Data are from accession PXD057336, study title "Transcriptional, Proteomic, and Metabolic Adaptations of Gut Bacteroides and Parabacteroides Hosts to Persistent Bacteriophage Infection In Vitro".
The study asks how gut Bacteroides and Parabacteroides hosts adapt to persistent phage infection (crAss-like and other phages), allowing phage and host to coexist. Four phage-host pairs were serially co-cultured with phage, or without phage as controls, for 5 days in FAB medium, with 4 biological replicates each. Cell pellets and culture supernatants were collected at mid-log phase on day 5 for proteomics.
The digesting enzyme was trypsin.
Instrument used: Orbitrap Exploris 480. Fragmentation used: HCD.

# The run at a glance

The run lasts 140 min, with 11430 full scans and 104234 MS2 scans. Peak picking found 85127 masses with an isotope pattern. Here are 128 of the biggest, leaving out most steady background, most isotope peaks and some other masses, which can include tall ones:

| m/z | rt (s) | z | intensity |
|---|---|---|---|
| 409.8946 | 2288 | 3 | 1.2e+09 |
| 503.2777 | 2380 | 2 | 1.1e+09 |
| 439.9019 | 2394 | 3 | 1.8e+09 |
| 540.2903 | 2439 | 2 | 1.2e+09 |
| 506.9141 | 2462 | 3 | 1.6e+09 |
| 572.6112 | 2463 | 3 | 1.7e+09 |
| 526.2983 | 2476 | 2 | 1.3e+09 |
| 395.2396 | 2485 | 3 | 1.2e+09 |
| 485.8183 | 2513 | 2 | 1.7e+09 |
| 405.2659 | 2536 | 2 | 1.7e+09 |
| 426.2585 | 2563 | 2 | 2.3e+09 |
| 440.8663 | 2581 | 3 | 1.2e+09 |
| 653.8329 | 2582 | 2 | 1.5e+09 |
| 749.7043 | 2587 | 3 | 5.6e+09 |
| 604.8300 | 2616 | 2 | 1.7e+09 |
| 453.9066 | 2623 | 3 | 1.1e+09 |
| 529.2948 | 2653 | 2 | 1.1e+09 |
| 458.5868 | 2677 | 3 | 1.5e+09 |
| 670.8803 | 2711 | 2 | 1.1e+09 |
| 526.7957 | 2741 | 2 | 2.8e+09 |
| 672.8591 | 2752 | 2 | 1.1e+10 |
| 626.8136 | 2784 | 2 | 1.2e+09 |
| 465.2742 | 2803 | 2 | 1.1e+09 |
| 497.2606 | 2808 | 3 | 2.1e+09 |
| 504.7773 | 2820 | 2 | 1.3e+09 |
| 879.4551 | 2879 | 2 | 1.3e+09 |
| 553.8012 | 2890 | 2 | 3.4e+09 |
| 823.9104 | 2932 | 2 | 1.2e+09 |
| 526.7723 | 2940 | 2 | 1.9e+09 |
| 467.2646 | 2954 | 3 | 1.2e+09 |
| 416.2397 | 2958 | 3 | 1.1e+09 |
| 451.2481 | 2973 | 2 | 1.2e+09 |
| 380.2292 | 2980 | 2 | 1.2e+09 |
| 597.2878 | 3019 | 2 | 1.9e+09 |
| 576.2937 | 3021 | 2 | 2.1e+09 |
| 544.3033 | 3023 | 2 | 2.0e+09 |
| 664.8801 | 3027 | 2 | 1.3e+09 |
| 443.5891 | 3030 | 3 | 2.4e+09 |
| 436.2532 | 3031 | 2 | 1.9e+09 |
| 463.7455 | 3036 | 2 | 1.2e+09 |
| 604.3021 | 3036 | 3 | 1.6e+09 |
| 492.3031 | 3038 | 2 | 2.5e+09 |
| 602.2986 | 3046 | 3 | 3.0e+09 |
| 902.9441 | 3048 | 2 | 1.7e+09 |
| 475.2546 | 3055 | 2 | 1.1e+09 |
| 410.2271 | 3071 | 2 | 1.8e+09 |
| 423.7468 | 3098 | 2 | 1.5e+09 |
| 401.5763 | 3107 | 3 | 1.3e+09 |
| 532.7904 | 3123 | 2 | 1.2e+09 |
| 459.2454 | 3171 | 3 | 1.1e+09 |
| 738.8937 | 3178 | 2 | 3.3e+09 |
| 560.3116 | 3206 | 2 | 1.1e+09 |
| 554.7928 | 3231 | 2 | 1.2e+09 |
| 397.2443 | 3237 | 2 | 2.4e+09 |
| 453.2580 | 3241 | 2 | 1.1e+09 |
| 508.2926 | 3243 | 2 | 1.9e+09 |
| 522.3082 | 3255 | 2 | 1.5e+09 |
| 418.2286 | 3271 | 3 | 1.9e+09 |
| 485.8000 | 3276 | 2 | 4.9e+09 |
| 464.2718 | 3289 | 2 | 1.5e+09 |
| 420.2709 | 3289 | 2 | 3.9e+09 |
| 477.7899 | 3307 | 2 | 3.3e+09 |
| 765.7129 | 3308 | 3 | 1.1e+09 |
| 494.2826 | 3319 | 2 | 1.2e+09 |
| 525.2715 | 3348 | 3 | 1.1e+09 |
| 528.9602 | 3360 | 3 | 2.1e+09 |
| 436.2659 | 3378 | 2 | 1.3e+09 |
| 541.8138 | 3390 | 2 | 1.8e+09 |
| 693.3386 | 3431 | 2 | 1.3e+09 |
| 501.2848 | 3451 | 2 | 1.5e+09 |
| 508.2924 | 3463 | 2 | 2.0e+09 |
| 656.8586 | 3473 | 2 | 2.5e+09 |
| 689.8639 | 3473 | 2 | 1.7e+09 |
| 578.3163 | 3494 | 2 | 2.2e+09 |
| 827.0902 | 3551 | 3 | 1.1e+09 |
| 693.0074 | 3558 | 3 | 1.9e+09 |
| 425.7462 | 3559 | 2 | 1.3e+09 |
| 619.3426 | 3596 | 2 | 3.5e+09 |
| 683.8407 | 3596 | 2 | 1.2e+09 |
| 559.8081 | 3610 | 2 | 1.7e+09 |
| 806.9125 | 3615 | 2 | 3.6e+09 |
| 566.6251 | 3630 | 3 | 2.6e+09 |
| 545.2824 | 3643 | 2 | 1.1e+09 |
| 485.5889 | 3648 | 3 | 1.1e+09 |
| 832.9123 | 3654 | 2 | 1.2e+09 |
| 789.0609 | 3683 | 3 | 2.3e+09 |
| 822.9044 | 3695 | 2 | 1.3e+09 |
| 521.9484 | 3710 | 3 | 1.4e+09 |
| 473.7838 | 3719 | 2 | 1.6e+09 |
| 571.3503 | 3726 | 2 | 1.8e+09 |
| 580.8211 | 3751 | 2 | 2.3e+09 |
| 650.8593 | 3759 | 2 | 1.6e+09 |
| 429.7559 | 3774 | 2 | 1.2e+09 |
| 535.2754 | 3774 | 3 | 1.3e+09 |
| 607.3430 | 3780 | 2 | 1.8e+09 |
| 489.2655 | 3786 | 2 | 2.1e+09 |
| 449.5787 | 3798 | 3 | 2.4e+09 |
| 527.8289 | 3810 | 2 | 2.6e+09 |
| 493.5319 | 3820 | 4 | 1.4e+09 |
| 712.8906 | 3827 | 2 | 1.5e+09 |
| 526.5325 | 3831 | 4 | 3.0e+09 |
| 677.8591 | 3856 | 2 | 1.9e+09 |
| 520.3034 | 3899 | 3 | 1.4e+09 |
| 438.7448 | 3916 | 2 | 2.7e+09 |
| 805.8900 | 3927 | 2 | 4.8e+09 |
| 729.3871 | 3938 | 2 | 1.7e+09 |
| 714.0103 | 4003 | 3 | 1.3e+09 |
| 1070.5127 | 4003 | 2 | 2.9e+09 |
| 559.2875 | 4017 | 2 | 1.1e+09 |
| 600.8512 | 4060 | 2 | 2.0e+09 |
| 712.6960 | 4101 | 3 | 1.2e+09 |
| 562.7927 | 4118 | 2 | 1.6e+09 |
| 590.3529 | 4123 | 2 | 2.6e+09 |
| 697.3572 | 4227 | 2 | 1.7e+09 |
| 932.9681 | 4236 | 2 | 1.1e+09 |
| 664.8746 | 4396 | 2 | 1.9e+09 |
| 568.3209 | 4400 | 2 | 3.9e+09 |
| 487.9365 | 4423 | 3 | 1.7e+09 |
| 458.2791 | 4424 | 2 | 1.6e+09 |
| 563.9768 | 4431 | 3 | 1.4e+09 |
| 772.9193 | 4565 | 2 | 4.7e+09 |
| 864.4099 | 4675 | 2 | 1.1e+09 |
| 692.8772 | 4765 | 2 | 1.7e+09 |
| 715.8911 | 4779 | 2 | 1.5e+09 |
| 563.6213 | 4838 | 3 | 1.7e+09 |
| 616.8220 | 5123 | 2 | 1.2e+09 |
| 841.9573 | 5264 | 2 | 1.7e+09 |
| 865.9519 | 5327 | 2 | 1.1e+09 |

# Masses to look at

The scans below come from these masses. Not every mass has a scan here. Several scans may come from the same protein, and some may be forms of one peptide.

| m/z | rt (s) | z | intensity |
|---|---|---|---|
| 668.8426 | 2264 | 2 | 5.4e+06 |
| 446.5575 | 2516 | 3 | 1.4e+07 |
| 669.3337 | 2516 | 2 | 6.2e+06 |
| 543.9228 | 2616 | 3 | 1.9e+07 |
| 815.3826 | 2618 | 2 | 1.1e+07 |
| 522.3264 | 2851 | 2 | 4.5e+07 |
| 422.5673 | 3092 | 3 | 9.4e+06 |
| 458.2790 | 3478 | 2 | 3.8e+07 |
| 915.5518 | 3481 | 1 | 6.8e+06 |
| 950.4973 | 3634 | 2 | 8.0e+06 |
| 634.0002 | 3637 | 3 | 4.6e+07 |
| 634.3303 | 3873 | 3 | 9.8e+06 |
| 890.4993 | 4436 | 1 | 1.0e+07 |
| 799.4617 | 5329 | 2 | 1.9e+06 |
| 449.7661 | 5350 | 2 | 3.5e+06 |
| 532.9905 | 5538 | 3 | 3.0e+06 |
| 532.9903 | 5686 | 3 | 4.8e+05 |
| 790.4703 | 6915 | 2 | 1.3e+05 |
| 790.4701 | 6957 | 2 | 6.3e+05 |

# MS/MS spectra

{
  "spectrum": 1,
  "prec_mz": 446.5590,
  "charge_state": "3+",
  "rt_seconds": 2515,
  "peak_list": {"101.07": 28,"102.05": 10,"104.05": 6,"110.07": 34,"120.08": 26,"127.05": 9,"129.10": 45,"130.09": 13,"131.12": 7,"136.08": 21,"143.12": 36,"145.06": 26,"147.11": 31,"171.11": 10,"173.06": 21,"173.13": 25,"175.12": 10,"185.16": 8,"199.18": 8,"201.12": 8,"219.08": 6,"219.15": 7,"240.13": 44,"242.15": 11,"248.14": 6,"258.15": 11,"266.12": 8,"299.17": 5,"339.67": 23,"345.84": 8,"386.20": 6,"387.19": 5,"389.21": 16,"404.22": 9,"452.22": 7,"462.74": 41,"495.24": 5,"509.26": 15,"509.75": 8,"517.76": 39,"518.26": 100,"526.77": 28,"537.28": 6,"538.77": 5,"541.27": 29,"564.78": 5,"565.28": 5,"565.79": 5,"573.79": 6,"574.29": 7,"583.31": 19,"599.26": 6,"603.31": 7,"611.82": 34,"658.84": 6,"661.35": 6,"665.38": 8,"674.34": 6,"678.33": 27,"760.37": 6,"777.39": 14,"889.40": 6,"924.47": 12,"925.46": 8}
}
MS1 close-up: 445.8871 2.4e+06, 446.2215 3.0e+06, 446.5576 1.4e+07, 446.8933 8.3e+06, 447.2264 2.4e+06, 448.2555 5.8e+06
Top hit: N(deam)GLQFVHHQEK, firm
Source protein: Ribosomal protein L11 methyltransferase (prmA, A0AB37M4S3, Bacteroides intestinalis)
Ions assigned:
y1: 147.11
y3: 404.22
y4: 541.27
y5: 678.33
y5^2: 339.67
y6: 777.39
y6^2: 389.21
y7: 924.47
y7^2: 462.74
y8^2: 526.77
y9^2: 583.31
y10^2: 611.82
b2: 173.06
y1-18: 129.10
y1-17: 130.09
y3-18: 386.20
y3-17: 387.19
y6-17: 760.37
y8-18^2: 517.76
y8-17^2: 518.26
y10-17^2: 603.31
a2: 145.06
a3: 258.15
internal GL-28: 143.12
internal GL: 171.11
internal LQ: 242.15
internal HQ: 266.12
internal GLQ: 299.17
immonium Q: 101.07
immonium E: 102.05
immonium H: 110.07
immonium F: 120.08

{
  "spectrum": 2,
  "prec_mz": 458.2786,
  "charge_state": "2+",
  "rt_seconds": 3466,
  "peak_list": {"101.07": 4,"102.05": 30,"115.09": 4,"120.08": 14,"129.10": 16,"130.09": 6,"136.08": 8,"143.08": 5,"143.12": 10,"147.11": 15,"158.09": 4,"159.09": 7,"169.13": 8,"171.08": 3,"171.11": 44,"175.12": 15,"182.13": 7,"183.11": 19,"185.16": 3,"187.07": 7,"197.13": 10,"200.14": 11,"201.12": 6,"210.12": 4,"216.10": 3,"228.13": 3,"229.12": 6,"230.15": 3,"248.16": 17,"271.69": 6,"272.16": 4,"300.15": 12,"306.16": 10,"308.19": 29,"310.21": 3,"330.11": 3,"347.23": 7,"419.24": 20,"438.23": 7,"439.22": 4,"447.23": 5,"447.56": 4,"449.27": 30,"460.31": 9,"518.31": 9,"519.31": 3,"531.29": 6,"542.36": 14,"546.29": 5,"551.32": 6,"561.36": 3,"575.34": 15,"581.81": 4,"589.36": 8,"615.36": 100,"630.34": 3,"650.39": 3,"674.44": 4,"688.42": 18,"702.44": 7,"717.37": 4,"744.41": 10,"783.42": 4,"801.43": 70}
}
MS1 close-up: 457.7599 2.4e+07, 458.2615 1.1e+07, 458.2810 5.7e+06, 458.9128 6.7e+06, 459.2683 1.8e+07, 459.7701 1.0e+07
Top hit: QVLDIVTK, firm
Source protein: 4-alpha-glucanotransferase (DWX27_15065, A0AAQ0LM01, Bacteroides intestinalis)
Ions assigned:
y1: 147.11
y2: 248.16
y3: 347.23
y4: 460.31
y5: 575.34
y6: 688.42
b2: 228.13
y1-18: 129.10
y1-17: 130.09
y2-18: 230.15
b2-18: 210.12
b4-18: 438.23
b4-17: 439.22
b5-18: 551.32
b6-18: 650.39
a1: 101.07
a2: 200.14
p-18^2: 449.27
Likely also present: IGEPVLMR, 2+, precursor 457.76. Ions: b2 171.11, y1 175.12, b3 300.15, y2 306.16, y3 419.24, y4 518.31, y5 615.36, y6 744.41, y7 801.43

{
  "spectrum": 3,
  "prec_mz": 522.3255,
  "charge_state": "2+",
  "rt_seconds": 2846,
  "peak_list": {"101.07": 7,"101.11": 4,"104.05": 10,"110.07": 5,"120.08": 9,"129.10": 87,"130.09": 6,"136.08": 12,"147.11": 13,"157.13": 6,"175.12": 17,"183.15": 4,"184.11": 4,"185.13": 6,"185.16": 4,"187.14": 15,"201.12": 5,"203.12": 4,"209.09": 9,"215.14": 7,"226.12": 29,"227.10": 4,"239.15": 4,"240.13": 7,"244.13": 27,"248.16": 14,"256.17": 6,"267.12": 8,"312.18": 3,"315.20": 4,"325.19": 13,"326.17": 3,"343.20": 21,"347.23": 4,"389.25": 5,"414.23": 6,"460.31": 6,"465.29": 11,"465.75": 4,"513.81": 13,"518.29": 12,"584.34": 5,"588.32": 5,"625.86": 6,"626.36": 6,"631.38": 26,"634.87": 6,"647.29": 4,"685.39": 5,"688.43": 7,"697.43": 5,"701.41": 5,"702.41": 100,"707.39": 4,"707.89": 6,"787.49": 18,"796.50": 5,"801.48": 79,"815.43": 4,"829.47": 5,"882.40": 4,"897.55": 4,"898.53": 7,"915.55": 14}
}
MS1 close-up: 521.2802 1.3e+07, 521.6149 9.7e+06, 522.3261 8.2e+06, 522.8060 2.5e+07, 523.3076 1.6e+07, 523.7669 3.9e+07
Compared with scan 2, this peptide measures about 128.09 Da heavier. Recurring here: scan 2's y1, y2, y3, y4 and y6.
Top hit: KQVLDIVTK, firm
Source protein: 4-alpha-glucanotransferase (DWX27_15065, A0AAQ0LM01, Bacteroides intestinalis)
Ions assigned:
y1: 147.11
y2: 248.16
y3: 347.23
y4: 460.31
y6: 688.43
y7: 787.49
y8: 915.55
b5: 584.34
b6: 697.43
b7: 796.50
b8: 897.55
y1-18: 129.10
y1-17: 130.09
y8-17: 898.53
b2-18: 239.15
b2-17: 240.13
a1: 101.11
p-17^2: 513.81
immonium Q: 101.07
Likely also present: DKVALETLR, 2+, precursor 522.81. Ions: y1 175.12, b2 244.13, b3 343.20, y3 389.25, b4 414.23, y4 518.29, y5 631.38, y6 702.41, y7 801.48

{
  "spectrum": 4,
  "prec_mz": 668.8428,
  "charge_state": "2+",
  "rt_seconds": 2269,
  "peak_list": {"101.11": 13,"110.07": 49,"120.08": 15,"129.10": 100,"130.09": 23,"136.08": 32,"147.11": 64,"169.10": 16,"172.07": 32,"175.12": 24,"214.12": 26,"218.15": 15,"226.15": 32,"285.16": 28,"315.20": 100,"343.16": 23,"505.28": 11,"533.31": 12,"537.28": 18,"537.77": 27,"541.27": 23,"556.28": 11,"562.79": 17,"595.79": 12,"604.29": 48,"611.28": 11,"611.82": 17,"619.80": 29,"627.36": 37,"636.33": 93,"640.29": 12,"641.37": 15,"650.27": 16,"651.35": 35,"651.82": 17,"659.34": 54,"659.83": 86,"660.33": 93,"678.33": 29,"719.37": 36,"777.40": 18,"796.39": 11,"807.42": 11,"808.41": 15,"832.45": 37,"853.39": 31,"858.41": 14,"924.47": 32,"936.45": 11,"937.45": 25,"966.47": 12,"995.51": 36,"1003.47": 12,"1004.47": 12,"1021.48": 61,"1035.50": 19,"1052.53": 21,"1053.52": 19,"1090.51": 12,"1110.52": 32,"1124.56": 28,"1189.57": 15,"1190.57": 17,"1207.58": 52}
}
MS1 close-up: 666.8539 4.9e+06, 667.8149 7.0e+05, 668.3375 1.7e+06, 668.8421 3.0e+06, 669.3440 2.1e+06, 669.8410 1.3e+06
Against scan 1, the neutral mass is about 0.98 Da lighter. Shared peaks include that scan's y1, y4, y5, y6, y7 and y10^2. Moved by the same mass: scan 1's b2 to 172.07.
Top hit: NGLQFVHHQEK, firm
Source protein: Ribosomal protein L11 methyltransferase (prmA, A0AB37M4S3, Bacteroides intestinalis)
Ions assigned:
y1: 147.11
y4: 541.27
y5: 678.33
y6: 777.40
y7: 924.47
y8: 1052.53
y10^2: 611.82
b2: 172.07
b3: 285.16
b10: 1190.57
b10^2: 595.79
y1-18: 129.10
y1-17: 130.09
y8-17: 1035.50
p-18^2: 659.83
p-17^2: 660.33
immonium K: 101.11
immonium H: 110.07
immonium F: 120.08
Likely also present: KPGSIGAC(cam)SYPAK, 2+, precursor 668.34. Ions: y2 218.15, b2 226.15, y3 315.20, y8 853.39, b9 858.41, y9 966.47, b10 1021.48, y11 1110.52, b12 1189.57, y12 1207.58

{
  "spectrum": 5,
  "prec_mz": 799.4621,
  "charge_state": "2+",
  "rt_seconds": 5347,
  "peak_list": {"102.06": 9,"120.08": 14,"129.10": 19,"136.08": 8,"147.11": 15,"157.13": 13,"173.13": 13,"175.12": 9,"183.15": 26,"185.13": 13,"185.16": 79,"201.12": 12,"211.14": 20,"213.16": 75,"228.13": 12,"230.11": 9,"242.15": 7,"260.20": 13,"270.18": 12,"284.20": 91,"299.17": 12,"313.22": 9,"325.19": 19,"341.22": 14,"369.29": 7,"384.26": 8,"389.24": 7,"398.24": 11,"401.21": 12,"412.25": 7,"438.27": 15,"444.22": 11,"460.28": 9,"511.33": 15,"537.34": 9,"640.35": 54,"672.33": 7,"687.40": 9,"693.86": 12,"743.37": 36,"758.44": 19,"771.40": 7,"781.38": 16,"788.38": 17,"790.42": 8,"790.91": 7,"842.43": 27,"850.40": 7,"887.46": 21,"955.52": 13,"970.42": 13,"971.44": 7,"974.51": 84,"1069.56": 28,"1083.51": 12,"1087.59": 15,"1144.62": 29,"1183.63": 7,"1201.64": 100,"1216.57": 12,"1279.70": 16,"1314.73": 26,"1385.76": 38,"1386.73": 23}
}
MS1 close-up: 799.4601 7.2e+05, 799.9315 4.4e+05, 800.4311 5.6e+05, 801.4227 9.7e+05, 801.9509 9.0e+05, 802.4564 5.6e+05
Top hit: VIALGGISEANLAEIK, firm
Source protein: Thiamine phosphate synthase (DWW10_18370, A0A412XZQ4, Bacteroides intestinalis)
Ions assigned:
y1: 147.11
y2: 260.20
y3: 389.24
y4: 460.28
y6: 687.40
y7: 758.44
y9: 974.51
y10: 1087.59
y11: 1144.62
y12: 1201.64
y13: 1314.73
y14: 1385.76
b2: 213.16
b3: 284.20
b6: 511.33
y1-18: 129.10
y12-18: 1183.63
a2: 185.16
internal IS-28: 173.13
internal IS: 201.12
internal NL: 228.13
internal ALG: 242.15
internal ANL: 299.17
internal LGGI: 341.22
internal ISEA: 401.21
immonium E: 102.06

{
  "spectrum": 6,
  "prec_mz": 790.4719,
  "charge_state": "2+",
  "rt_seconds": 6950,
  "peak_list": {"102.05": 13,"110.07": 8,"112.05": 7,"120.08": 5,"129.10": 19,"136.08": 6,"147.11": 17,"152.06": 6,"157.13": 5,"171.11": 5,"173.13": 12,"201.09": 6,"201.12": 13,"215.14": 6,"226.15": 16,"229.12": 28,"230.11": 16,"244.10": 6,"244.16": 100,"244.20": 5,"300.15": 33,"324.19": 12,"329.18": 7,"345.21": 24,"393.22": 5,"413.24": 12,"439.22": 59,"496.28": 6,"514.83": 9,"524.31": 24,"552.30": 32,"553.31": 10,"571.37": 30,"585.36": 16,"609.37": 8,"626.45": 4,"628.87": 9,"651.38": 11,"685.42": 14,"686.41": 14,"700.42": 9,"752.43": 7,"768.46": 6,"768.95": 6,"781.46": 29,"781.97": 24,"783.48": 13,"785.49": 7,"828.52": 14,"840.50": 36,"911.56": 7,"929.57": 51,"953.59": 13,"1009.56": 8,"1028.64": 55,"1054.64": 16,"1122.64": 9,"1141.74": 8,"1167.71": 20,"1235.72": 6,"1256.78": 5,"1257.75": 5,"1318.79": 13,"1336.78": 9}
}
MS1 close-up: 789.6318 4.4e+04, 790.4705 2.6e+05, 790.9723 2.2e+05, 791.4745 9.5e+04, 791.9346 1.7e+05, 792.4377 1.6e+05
Top hit: (pyro)-QVLDIVTKELLTPK, firm
Source protein: 4-alpha-glucanotransferase (DWX27_15065, A0AAQ0LM01, Bacteroides intestinalis)
Ions assigned:
y1: 147.11
y2: 244.16
y3: 345.21
y6: 700.42
y7: 828.52
y8: 929.57
y9: 1028.64
y9^2: 514.83
y10: 1141.74
y10^2: 571.37
y11^2: 628.87
y12^2: 685.42
b3: 324.19
b4: 439.22
b5: 552.30
b6: 651.38
b7: 752.43
b9: 1009.56
b10: 1122.64
b11: 1235.72
b12: 1336.78
y1-18: 129.10
y2-18: 226.15
y8-18: 911.56
b9-18^2: 496.28
b10-17^2: 553.31
b11-18^2: 609.37
b12-18: 1318.79
a5: 524.31
p-18^2: 781.46
p-17^2: 781.97
internal VT-28: 173.13
internal VT: 201.12
internal LT: 215.14
internal LD: 229.12
immonium E: 102.05

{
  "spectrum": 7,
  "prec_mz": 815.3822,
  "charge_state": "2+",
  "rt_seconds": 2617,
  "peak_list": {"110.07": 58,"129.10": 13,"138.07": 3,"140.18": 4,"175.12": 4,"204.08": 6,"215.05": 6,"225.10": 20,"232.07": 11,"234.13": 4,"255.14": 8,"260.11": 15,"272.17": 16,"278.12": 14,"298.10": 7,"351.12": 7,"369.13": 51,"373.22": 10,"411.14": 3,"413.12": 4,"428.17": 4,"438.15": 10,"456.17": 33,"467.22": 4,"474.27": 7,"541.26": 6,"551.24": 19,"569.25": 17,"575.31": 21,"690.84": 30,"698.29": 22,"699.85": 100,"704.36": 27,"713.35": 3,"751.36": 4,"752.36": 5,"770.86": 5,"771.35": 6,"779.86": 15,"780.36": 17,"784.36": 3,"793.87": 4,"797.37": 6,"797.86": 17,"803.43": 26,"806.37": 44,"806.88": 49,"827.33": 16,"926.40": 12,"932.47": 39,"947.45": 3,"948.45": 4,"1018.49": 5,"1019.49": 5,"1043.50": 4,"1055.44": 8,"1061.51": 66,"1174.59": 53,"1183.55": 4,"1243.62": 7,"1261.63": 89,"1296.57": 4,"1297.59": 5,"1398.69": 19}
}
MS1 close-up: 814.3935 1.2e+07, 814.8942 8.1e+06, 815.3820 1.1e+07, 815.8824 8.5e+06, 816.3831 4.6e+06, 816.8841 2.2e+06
Top hit: AC(cam)HSLEEVETTTPR, firm
Source protein: Thiamine phosphate synthase (DWW10_18370, A0A412XZQ4, Bacteroides intestinalis)
Ions assigned:
y1: 175.12
y2: 272.17
y3: 373.22
y4: 474.27
y5: 575.31
y6: 704.36
y7: 803.43
y8: 932.47
y9: 1061.51
y10: 1174.59
y11: 1261.63
y12: 1398.69
y12^2: 699.85
y13^2: 779.86
b2: 232.07
b3: 369.13
b4: 456.17
b5: 569.25
b6: 698.29
b7: 827.33
b8: 926.40
b9: 1055.44
y2-17: 255.14
y9-18: 1043.50
y11-18: 1243.62
y12-18^2: 690.84
y13-18^2: 770.86
y13-17^2: 771.35
b3-18: 351.12
b4-18: 438.15
b5-18: 551.24
a2: 204.08
a4: 428.17
a5: 541.26
p-18^2: 806.37
internal HS: 225.10
internal C(cam)H: 298.10
internal HSLE: 467.22
immonium H: 110.07
y13^2 13C: 780.36
p-18^2 13C: 806.88

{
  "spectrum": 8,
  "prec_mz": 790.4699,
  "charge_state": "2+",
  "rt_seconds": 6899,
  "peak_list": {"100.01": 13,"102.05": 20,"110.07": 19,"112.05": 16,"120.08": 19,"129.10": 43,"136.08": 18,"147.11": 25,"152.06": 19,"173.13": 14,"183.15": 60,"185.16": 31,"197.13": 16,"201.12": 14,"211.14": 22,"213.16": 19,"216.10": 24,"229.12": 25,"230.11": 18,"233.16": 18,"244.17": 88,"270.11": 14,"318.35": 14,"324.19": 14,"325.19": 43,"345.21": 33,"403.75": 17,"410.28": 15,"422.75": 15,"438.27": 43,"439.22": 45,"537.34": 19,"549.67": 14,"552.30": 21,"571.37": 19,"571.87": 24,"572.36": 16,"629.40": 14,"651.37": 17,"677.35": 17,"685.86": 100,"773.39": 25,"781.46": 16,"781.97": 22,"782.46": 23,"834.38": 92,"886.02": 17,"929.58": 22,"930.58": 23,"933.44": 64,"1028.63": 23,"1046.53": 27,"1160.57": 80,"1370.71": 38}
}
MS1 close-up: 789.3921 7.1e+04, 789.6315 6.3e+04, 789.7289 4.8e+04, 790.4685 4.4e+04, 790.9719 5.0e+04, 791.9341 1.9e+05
The same precursor as scan 6. Recurring here: scan 6's b3, b4, b5, b6, y1, y2, y3 and y9.
Top hit: (pyro)-QVLDIVTKELLTPK, firm
Source protein: 4-alpha-glucanotransferase (DWX27_15065, A0AAQ0LM01, Bacteroides intestinalis)
Ions assigned:
y1: 147.11
y2: 244.17
y3: 345.21
y5: 571.37
y9: 1028.63
b3: 324.19
b4: 439.22
b5: 552.30
b6: 651.37
y1-18: 129.10
p-18^2: 781.46
immonium E: 102.05

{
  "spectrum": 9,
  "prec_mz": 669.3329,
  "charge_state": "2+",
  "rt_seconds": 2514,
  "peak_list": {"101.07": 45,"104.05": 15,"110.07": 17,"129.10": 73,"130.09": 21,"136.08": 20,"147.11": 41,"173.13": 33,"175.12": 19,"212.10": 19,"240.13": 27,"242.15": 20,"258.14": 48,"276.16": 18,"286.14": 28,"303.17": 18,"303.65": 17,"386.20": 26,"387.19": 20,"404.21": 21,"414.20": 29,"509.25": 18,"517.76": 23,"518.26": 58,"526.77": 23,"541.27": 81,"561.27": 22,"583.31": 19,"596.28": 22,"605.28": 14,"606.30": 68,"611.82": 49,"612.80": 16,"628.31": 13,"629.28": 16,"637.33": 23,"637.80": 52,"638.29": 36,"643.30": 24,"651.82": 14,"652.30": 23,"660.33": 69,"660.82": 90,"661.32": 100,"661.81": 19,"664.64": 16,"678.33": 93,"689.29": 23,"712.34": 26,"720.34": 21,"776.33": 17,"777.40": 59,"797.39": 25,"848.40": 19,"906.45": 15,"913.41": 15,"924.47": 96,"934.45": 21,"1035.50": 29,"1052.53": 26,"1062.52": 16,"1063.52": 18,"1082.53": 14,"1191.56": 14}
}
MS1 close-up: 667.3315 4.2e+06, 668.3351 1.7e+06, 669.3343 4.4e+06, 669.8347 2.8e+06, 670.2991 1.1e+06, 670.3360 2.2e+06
The same neutral mass as scan 1, in a different charge state and at about the same time. Shared peaks include that scan's y3, y4, y5, y6, y7, y8^2, y9^2 and y10^2.
Top hit: N(deam)GLQFVHHQEK, firm
Source protein: Ribosomal protein L11 methyltransferase (prmA, A0AB37M4S3, Bacteroides intestinalis)
Ions assigned:
y1: 147.11
y3: 404.21
y4: 541.27
y5: 678.33
y6: 777.40
y7: 924.47
y8: 1052.53
y8^2: 526.77
y9^2: 583.31
y10^2: 611.82
b3: 286.14
b4: 414.20
b5: 561.27
b6: 660.33
b7: 797.39
b8: 934.45
b9: 1062.52
b10: 1191.56
b10^2: 596.28
y1-18: 129.10
y1-17: 130.09
y3-18: 386.20
y3-17: 387.19
y7-18: 906.45
y8-17: 1035.50
y8-18^2: 517.76
y8-17^2: 518.26
b6-17: 643.30
a3: 258.14
p-17^2: 660.82
internal LQ: 242.15
immonium Q: 101.07
immonium H: 110.07
p-17^2 13C: 661.32
b9 13C: 1063.52

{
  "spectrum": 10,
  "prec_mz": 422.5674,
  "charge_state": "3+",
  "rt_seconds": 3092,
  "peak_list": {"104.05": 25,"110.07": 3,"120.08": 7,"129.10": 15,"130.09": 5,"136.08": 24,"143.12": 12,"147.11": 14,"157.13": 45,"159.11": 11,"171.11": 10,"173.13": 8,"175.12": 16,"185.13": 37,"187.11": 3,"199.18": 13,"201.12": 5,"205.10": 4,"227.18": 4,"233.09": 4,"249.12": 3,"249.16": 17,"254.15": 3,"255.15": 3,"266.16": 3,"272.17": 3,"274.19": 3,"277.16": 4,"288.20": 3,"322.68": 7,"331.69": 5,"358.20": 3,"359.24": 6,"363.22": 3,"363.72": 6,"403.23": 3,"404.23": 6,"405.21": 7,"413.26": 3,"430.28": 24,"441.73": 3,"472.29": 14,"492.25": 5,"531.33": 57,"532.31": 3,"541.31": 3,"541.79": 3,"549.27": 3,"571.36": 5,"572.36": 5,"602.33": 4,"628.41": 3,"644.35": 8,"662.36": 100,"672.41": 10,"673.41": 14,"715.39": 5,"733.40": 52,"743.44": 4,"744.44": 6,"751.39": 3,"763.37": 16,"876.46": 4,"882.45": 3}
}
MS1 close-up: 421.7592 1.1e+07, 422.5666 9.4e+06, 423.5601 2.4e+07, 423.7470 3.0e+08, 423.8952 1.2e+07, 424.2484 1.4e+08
Top hit: TVATRSM(ox)VTGVK, tentative; else LLYITSGHYAK, speculative
Source protein: Viral histone-like protein (DWW10_09540, A0A412YBK8, Bacteroides intestinalis), if the peptide is right
Ions assigned (best match):
y1: 147.11
b2: 201.12
b3: 272.17
b7: 763.37
y1-18: 129.10
y1-17: 130.09
y8-17: 876.46
b3-18: 254.15
a2: 173.13
immonium M: 104.05

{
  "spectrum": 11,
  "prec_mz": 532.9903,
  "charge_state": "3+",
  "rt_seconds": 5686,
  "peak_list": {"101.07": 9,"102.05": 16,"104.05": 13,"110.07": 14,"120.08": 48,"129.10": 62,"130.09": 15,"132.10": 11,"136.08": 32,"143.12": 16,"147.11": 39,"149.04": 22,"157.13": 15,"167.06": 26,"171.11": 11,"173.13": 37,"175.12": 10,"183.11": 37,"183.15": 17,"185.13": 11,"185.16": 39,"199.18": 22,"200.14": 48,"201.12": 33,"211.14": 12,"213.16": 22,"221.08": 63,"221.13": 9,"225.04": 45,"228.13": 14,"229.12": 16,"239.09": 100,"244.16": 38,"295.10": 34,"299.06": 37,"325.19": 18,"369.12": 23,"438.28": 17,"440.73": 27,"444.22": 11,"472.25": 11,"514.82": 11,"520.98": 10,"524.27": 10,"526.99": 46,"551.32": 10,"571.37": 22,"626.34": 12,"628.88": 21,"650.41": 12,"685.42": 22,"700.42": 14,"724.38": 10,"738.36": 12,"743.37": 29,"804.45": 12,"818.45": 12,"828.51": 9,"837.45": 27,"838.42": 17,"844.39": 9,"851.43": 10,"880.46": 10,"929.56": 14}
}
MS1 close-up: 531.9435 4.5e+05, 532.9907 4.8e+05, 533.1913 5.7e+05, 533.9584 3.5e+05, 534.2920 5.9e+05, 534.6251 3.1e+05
Against scan 6, the neutral mass is about 17.02 Da heavier. The peaks in common include scan 6's y2, y6, y7, y8, y9^2, y10^2, y11^2 and y12^2.
Top hit: QVLDIVTKELLTPK, firm
Source protein: 4-alpha-glucanotransferase (DWX27_15065, A0AAQ0LM01, Bacteroides intestinalis)
Ions assigned:
y1: 147.11
y2: 244.16
y6: 700.42
y7: 828.51
y8: 929.56
y9^2: 514.82
y10^2: 571.37
y11^2: 628.88
y12^2: 685.42
b2: 228.13
y1-18: 129.10
y1-17: 130.09
b5-18: 551.32
a1: 101.07
a2: 200.14
p-18^3: 526.99
immonium E: 102.05

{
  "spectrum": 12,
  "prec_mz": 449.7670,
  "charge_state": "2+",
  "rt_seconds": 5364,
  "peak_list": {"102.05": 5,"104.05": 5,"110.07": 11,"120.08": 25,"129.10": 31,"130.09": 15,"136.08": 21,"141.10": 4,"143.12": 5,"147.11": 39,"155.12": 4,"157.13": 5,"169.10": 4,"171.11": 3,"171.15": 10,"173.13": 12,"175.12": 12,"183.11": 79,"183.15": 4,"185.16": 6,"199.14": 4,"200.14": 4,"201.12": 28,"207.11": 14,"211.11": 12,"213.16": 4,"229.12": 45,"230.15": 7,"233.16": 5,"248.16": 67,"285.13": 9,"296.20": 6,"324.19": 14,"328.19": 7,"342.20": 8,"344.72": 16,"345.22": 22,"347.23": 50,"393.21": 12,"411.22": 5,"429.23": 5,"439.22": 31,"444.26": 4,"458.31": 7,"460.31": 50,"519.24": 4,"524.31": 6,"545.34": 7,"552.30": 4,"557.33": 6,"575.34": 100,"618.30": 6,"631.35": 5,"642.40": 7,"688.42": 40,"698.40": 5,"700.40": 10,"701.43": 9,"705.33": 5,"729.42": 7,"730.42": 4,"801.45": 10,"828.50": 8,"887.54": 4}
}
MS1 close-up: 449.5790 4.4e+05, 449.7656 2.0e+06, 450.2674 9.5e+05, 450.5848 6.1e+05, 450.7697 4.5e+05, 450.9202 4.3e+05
Against scan 2, this peptide measures about 17.02 Da lighter. The peaks in common include that scan's y1, y2, y3, y4, y5 and y6. Shifted by that mass: that scan's b2 to 211.11.
Top hit: (pyro)-QVLDIVTK, firm
Source protein: 4-alpha-glucanotransferase (DWX27_15065, A0AAQ0LM01, Bacteroides intestinalis)
Ions assigned:
y1: 147.11
y2: 248.16
y3: 347.23
y4: 460.31
y5: 575.34
y6: 688.42
y6^2: 344.72
b2: 211.11
b3: 324.19
b4: 439.22
b5: 552.30
y1-18: 129.10
y1-17: 130.09
y2-18: 230.15
y5-18: 557.33
a2: 183.11
a3: 296.20
a4: 411.22
a5: 524.31
internal VT-28: 173.13
internal VL-28: 185.16
internal VT: 201.12
internal VL: 213.16
internal LD: 229.12
internal LDI: 342.20
internal DIVT: 429.23
Likely also present: AYFHVSPSIGIR, 3+, precursor 449.58. Ions: y1 175.12, y3 345.22, y4 458.31, b4 519.24, y5 545.34, b5 618.30, y6 642.40, b6 705.33, y7 729.42, y8 828.50

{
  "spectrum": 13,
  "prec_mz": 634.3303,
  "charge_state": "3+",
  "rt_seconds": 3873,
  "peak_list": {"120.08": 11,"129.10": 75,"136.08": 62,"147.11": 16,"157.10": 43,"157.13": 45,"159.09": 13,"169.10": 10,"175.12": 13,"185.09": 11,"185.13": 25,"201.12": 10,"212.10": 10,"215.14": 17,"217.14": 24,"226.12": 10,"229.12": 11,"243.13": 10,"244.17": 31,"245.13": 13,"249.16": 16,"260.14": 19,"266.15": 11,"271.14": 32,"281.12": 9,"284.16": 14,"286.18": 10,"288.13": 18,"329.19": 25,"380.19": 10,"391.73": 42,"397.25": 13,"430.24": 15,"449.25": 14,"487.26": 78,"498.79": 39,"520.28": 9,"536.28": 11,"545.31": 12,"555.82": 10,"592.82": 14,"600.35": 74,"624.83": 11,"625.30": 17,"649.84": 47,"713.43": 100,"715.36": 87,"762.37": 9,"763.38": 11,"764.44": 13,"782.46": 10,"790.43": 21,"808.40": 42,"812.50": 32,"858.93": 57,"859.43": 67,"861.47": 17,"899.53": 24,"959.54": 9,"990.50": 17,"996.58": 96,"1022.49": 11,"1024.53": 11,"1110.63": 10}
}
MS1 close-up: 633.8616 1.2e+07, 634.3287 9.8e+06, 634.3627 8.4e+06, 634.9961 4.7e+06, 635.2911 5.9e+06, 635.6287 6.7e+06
Top hit: AITWMNSTVN(deam)GRPVTPR, firm
Source protein: 4-alpha-glucanotransferase (DWX27_15065, A0AAQ0LM01, Bacteroides intestinalis)
Ions assigned:
y1: 175.12
y7: 782.46
y7^2: 391.73
y8^2: 449.25
y11^2: 592.82
y12^2: 649.84
y14^2: 808.40
y15^2: 858.93
b2: 185.13
b3: 286.18
a2: 157.13
immonium W: 159.09
y15^2 13C: 859.43

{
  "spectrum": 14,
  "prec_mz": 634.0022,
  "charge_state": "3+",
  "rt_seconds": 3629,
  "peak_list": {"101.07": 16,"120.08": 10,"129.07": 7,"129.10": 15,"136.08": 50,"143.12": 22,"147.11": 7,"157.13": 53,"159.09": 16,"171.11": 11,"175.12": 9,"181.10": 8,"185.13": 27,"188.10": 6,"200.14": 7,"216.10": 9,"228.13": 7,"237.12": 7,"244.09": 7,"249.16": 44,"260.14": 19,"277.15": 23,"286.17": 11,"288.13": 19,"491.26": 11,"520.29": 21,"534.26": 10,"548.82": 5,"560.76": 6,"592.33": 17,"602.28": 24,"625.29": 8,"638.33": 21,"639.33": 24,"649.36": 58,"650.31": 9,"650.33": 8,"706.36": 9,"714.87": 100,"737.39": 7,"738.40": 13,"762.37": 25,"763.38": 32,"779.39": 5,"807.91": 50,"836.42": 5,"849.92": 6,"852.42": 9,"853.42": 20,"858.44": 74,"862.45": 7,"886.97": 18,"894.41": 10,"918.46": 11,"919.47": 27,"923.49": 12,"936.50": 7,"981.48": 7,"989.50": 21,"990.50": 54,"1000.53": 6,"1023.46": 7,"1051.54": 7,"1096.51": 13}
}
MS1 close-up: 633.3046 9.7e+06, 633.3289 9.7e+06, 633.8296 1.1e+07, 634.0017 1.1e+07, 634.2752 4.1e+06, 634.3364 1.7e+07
Compared with scan 13, the neutral mass is about 0.98 Da lighter. Recurring here: scan 13's b2, b3 and y1. Moved by the same mass, divided by the ion's charge: scan 13's y11^2 to 592.33, y12^2 to 649.36, y14^2 to 807.91, y15^2 to 858.44.
Top hit: AITWMNSTVNGRPVTPR, good
Source protein: 4-alpha-glucanotransferase (DWX27_15065, A0AAQ0LM01, Bacteroides intestinalis)
Ions assigned:
y1: 175.12
y10^2: 548.82
y11^2: 592.33
y12^2: 649.36
y13^2: 714.87
y14^2: 807.91
y15^2: 858.44
b2: 185.13
b3: 286.17
y4-17^2: 228.13
y13-17^2: 706.36
y15-17^2: 849.92
a2: 157.13
immonium W: 159.09
Likely also present: GLDQDVFTTNR, 2+, precursor 633.31. Ions: b2 171.11, y4 491.26, y5 638.33, y6 737.39, y7 852.42

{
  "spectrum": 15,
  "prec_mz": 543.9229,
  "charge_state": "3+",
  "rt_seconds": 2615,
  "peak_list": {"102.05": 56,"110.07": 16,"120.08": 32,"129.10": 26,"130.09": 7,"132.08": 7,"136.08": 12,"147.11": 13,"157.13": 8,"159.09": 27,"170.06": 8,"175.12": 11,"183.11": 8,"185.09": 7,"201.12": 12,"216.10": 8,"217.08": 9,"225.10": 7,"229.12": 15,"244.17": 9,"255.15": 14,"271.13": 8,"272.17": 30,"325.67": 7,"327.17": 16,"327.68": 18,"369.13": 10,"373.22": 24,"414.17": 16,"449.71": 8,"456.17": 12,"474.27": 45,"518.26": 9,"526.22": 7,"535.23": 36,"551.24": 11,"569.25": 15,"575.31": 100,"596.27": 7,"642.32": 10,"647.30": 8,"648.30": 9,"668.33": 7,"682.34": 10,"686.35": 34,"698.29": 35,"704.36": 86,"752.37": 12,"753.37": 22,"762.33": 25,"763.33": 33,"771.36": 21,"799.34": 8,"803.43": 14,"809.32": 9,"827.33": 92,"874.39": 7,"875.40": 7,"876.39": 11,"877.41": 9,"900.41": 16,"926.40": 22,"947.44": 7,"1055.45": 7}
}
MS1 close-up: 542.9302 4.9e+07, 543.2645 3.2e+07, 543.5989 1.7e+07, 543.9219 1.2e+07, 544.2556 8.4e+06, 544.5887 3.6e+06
The same neutral mass as scan 7, at another charge and at about the same time. The peaks in common include scan 7's b9, y1, y2, y3, y4, y5, y6 and y7.
Top hit: AC(cam)HSLEEVETTTPR, firm
Source protein: Thiamine phosphate synthase (DWW10_18370, A0A412XZQ4, Bacteroides intestinalis)
Ions assigned:
y1: 175.12
y2: 272.17
y3: 373.22
y4: 474.27
y5: 575.31
y6: 704.36
y7: 803.43
b3: 369.13
b4: 456.17
b5: 569.25
b6: 698.29
b7: 827.33
b7^2: 414.17
b8: 926.40
b9: 1055.45
y2-17: 255.15
y6-18: 686.35
y13-17^2: 771.36
b5-18: 551.24
b7-18: 809.32
a7: 799.34
internal SL-18: 183.11
internal SL: 201.12
internal HS: 225.10
internal EV: 229.12
immonium E: 102.05
immonium H: 110.07
Likely also present: FGKNYAALDEDQQK, 3+, precursor 542.93. Ions: y1 147.11, y4 518.26, y5 647.30, b7 752.37, y6 762.33

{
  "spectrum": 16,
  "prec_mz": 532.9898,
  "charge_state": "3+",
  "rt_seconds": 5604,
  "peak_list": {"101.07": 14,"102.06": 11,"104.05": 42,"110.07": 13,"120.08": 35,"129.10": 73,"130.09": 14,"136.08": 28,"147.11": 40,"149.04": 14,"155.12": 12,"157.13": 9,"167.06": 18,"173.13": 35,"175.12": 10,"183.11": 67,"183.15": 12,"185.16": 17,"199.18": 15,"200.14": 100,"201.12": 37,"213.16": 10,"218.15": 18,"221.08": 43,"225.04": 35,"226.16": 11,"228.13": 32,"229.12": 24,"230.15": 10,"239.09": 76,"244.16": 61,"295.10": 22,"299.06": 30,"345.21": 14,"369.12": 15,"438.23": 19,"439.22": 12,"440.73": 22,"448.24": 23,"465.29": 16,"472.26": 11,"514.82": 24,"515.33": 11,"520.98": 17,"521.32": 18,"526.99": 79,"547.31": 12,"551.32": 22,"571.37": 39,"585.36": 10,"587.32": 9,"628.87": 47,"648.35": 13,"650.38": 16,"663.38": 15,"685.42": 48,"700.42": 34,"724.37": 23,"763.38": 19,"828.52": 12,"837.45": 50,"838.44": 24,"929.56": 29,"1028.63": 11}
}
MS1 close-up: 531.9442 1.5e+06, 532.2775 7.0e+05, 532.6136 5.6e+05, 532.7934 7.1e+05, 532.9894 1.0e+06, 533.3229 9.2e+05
Same precursor as scan 11. The peaks in common include scan 11's y2, y6, y7, y8, y9^2, y10^2, y11^2 and y12^2.
Top hit: QVLDIVTKELLTPK, firm
Source protein: 4-alpha-glucanotransferase (DWX27_15065, A0AAQ0LM01, Bacteroides intestinalis)
Ions assigned:
y1: 147.11
y2: 244.16
y3: 345.21
y6: 700.42
y7: 828.52
y8: 929.56
y8^2: 465.29
y9: 1028.63
y9^2: 514.82
y10^2: 571.37
y11^2: 628.87
y12^2: 685.42
b2: 228.13
y1-18: 129.10
y1-17: 130.09
y2-18: 226.16
b4-18: 438.23
b4-17: 439.22
b5-18: 551.32
b6-18: 650.38
a1: 101.07
a2: 200.14
p-18^3: 526.99
internal VT-28: 173.13
internal VT-18: 183.11
internal VL-28: 185.16
internal VT: 201.12
internal VL: 213.16
internal LD: 229.12
internal TK: 230.15
immonium E: 102.06
Likely also present: IPFVTAAMDTVTEAK, 3+, precursor 531.94. Ions: y2 218.15, y4 448.24, y5 547.31, y6 648.35, y7 763.38

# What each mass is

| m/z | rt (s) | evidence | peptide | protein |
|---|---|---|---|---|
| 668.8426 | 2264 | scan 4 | NGLQFVHHQEK | prmA |
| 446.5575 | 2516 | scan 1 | N(deam)GLQFVHHQEK | prmA |
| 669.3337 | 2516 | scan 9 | N(deam)GLQFVHHQEK | prmA |
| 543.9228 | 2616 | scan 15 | AC(cam)HSLEEVETTTPR | Thiamine phosphate synthase (A0A412XZQ4) |
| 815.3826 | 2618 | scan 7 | AC(cam)HSLEEVETTTPR | Thiamine phosphate synthase (A0A412XZQ4) |
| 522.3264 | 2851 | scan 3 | KQVLDIVTK | 4-alpha-glucanotransferase (A0AAQ0LM01) |
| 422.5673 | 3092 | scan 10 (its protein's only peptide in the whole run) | TVATRSM(ox)VTGVK (only a guess) | Viral histone-like protein (A0A412YBK8), if the peptide is right (rests on one peptide) |
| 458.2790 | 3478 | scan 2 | QVLDIVTK | 4-alpha-glucanotransferase (A0AAQ0LM01) |
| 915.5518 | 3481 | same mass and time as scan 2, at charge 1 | QVLDIVTK | 4-alpha-glucanotransferase (A0AAQ0LM01) |
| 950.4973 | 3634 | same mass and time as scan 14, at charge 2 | AITWMNSTVNGRPVTPR | 4-alpha-glucanotransferase (A0AAQ0LM01) |
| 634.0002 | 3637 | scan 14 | AITWMNSTVNGRPVTPR | 4-alpha-glucanotransferase (A0AAQ0LM01) |
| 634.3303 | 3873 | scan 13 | AITWMNSTVN(deam)GRPVTPR | 4-alpha-glucanotransferase (A0AAQ0LM01) |
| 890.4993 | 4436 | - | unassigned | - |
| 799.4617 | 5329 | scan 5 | VIALGGISEANLAEIK | Thiamine phosphate synthase (A0A412XZQ4) |
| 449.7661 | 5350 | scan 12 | (pyro)-QVLDIVTK | 4-alpha-glucanotransferase (A0AAQ0LM01) |
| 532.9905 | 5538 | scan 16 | QVLDIVTKELLTPK | 4-alpha-glucanotransferase (A0AAQ0LM01) |
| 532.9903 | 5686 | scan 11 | QVLDIVTKELLTPK | 4-alpha-glucanotransferase (A0AAQ0LM01) |
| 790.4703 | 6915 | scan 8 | (pyro)-QVLDIVTKELLTPK | 4-alpha-glucanotransferase (A0AAQ0LM01) |
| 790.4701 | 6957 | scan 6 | (pyro)-QVLDIVTKELLTPK | 4-alpha-glucanotransferase (A0AAQ0LM01) |

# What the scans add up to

- Scans 2, 3, 6, 8, 11, 12, 13, 14 and 16: 4 peptides of 4-alpha-glucanotransferase (DWX27_15065, A0AAQ0LM01, Bacteroides intestinalis). These scans cover residues 414-430 and 520-534 of its 646 residues.
- Scans 5, 7 and 15: 2 peptides of Thiamine phosphate synthase (DWW10_18370, A0A412XZQ4, Bacteroides intestinalis). These scans cover residues 94-107 and 147-162 of its 200 residues.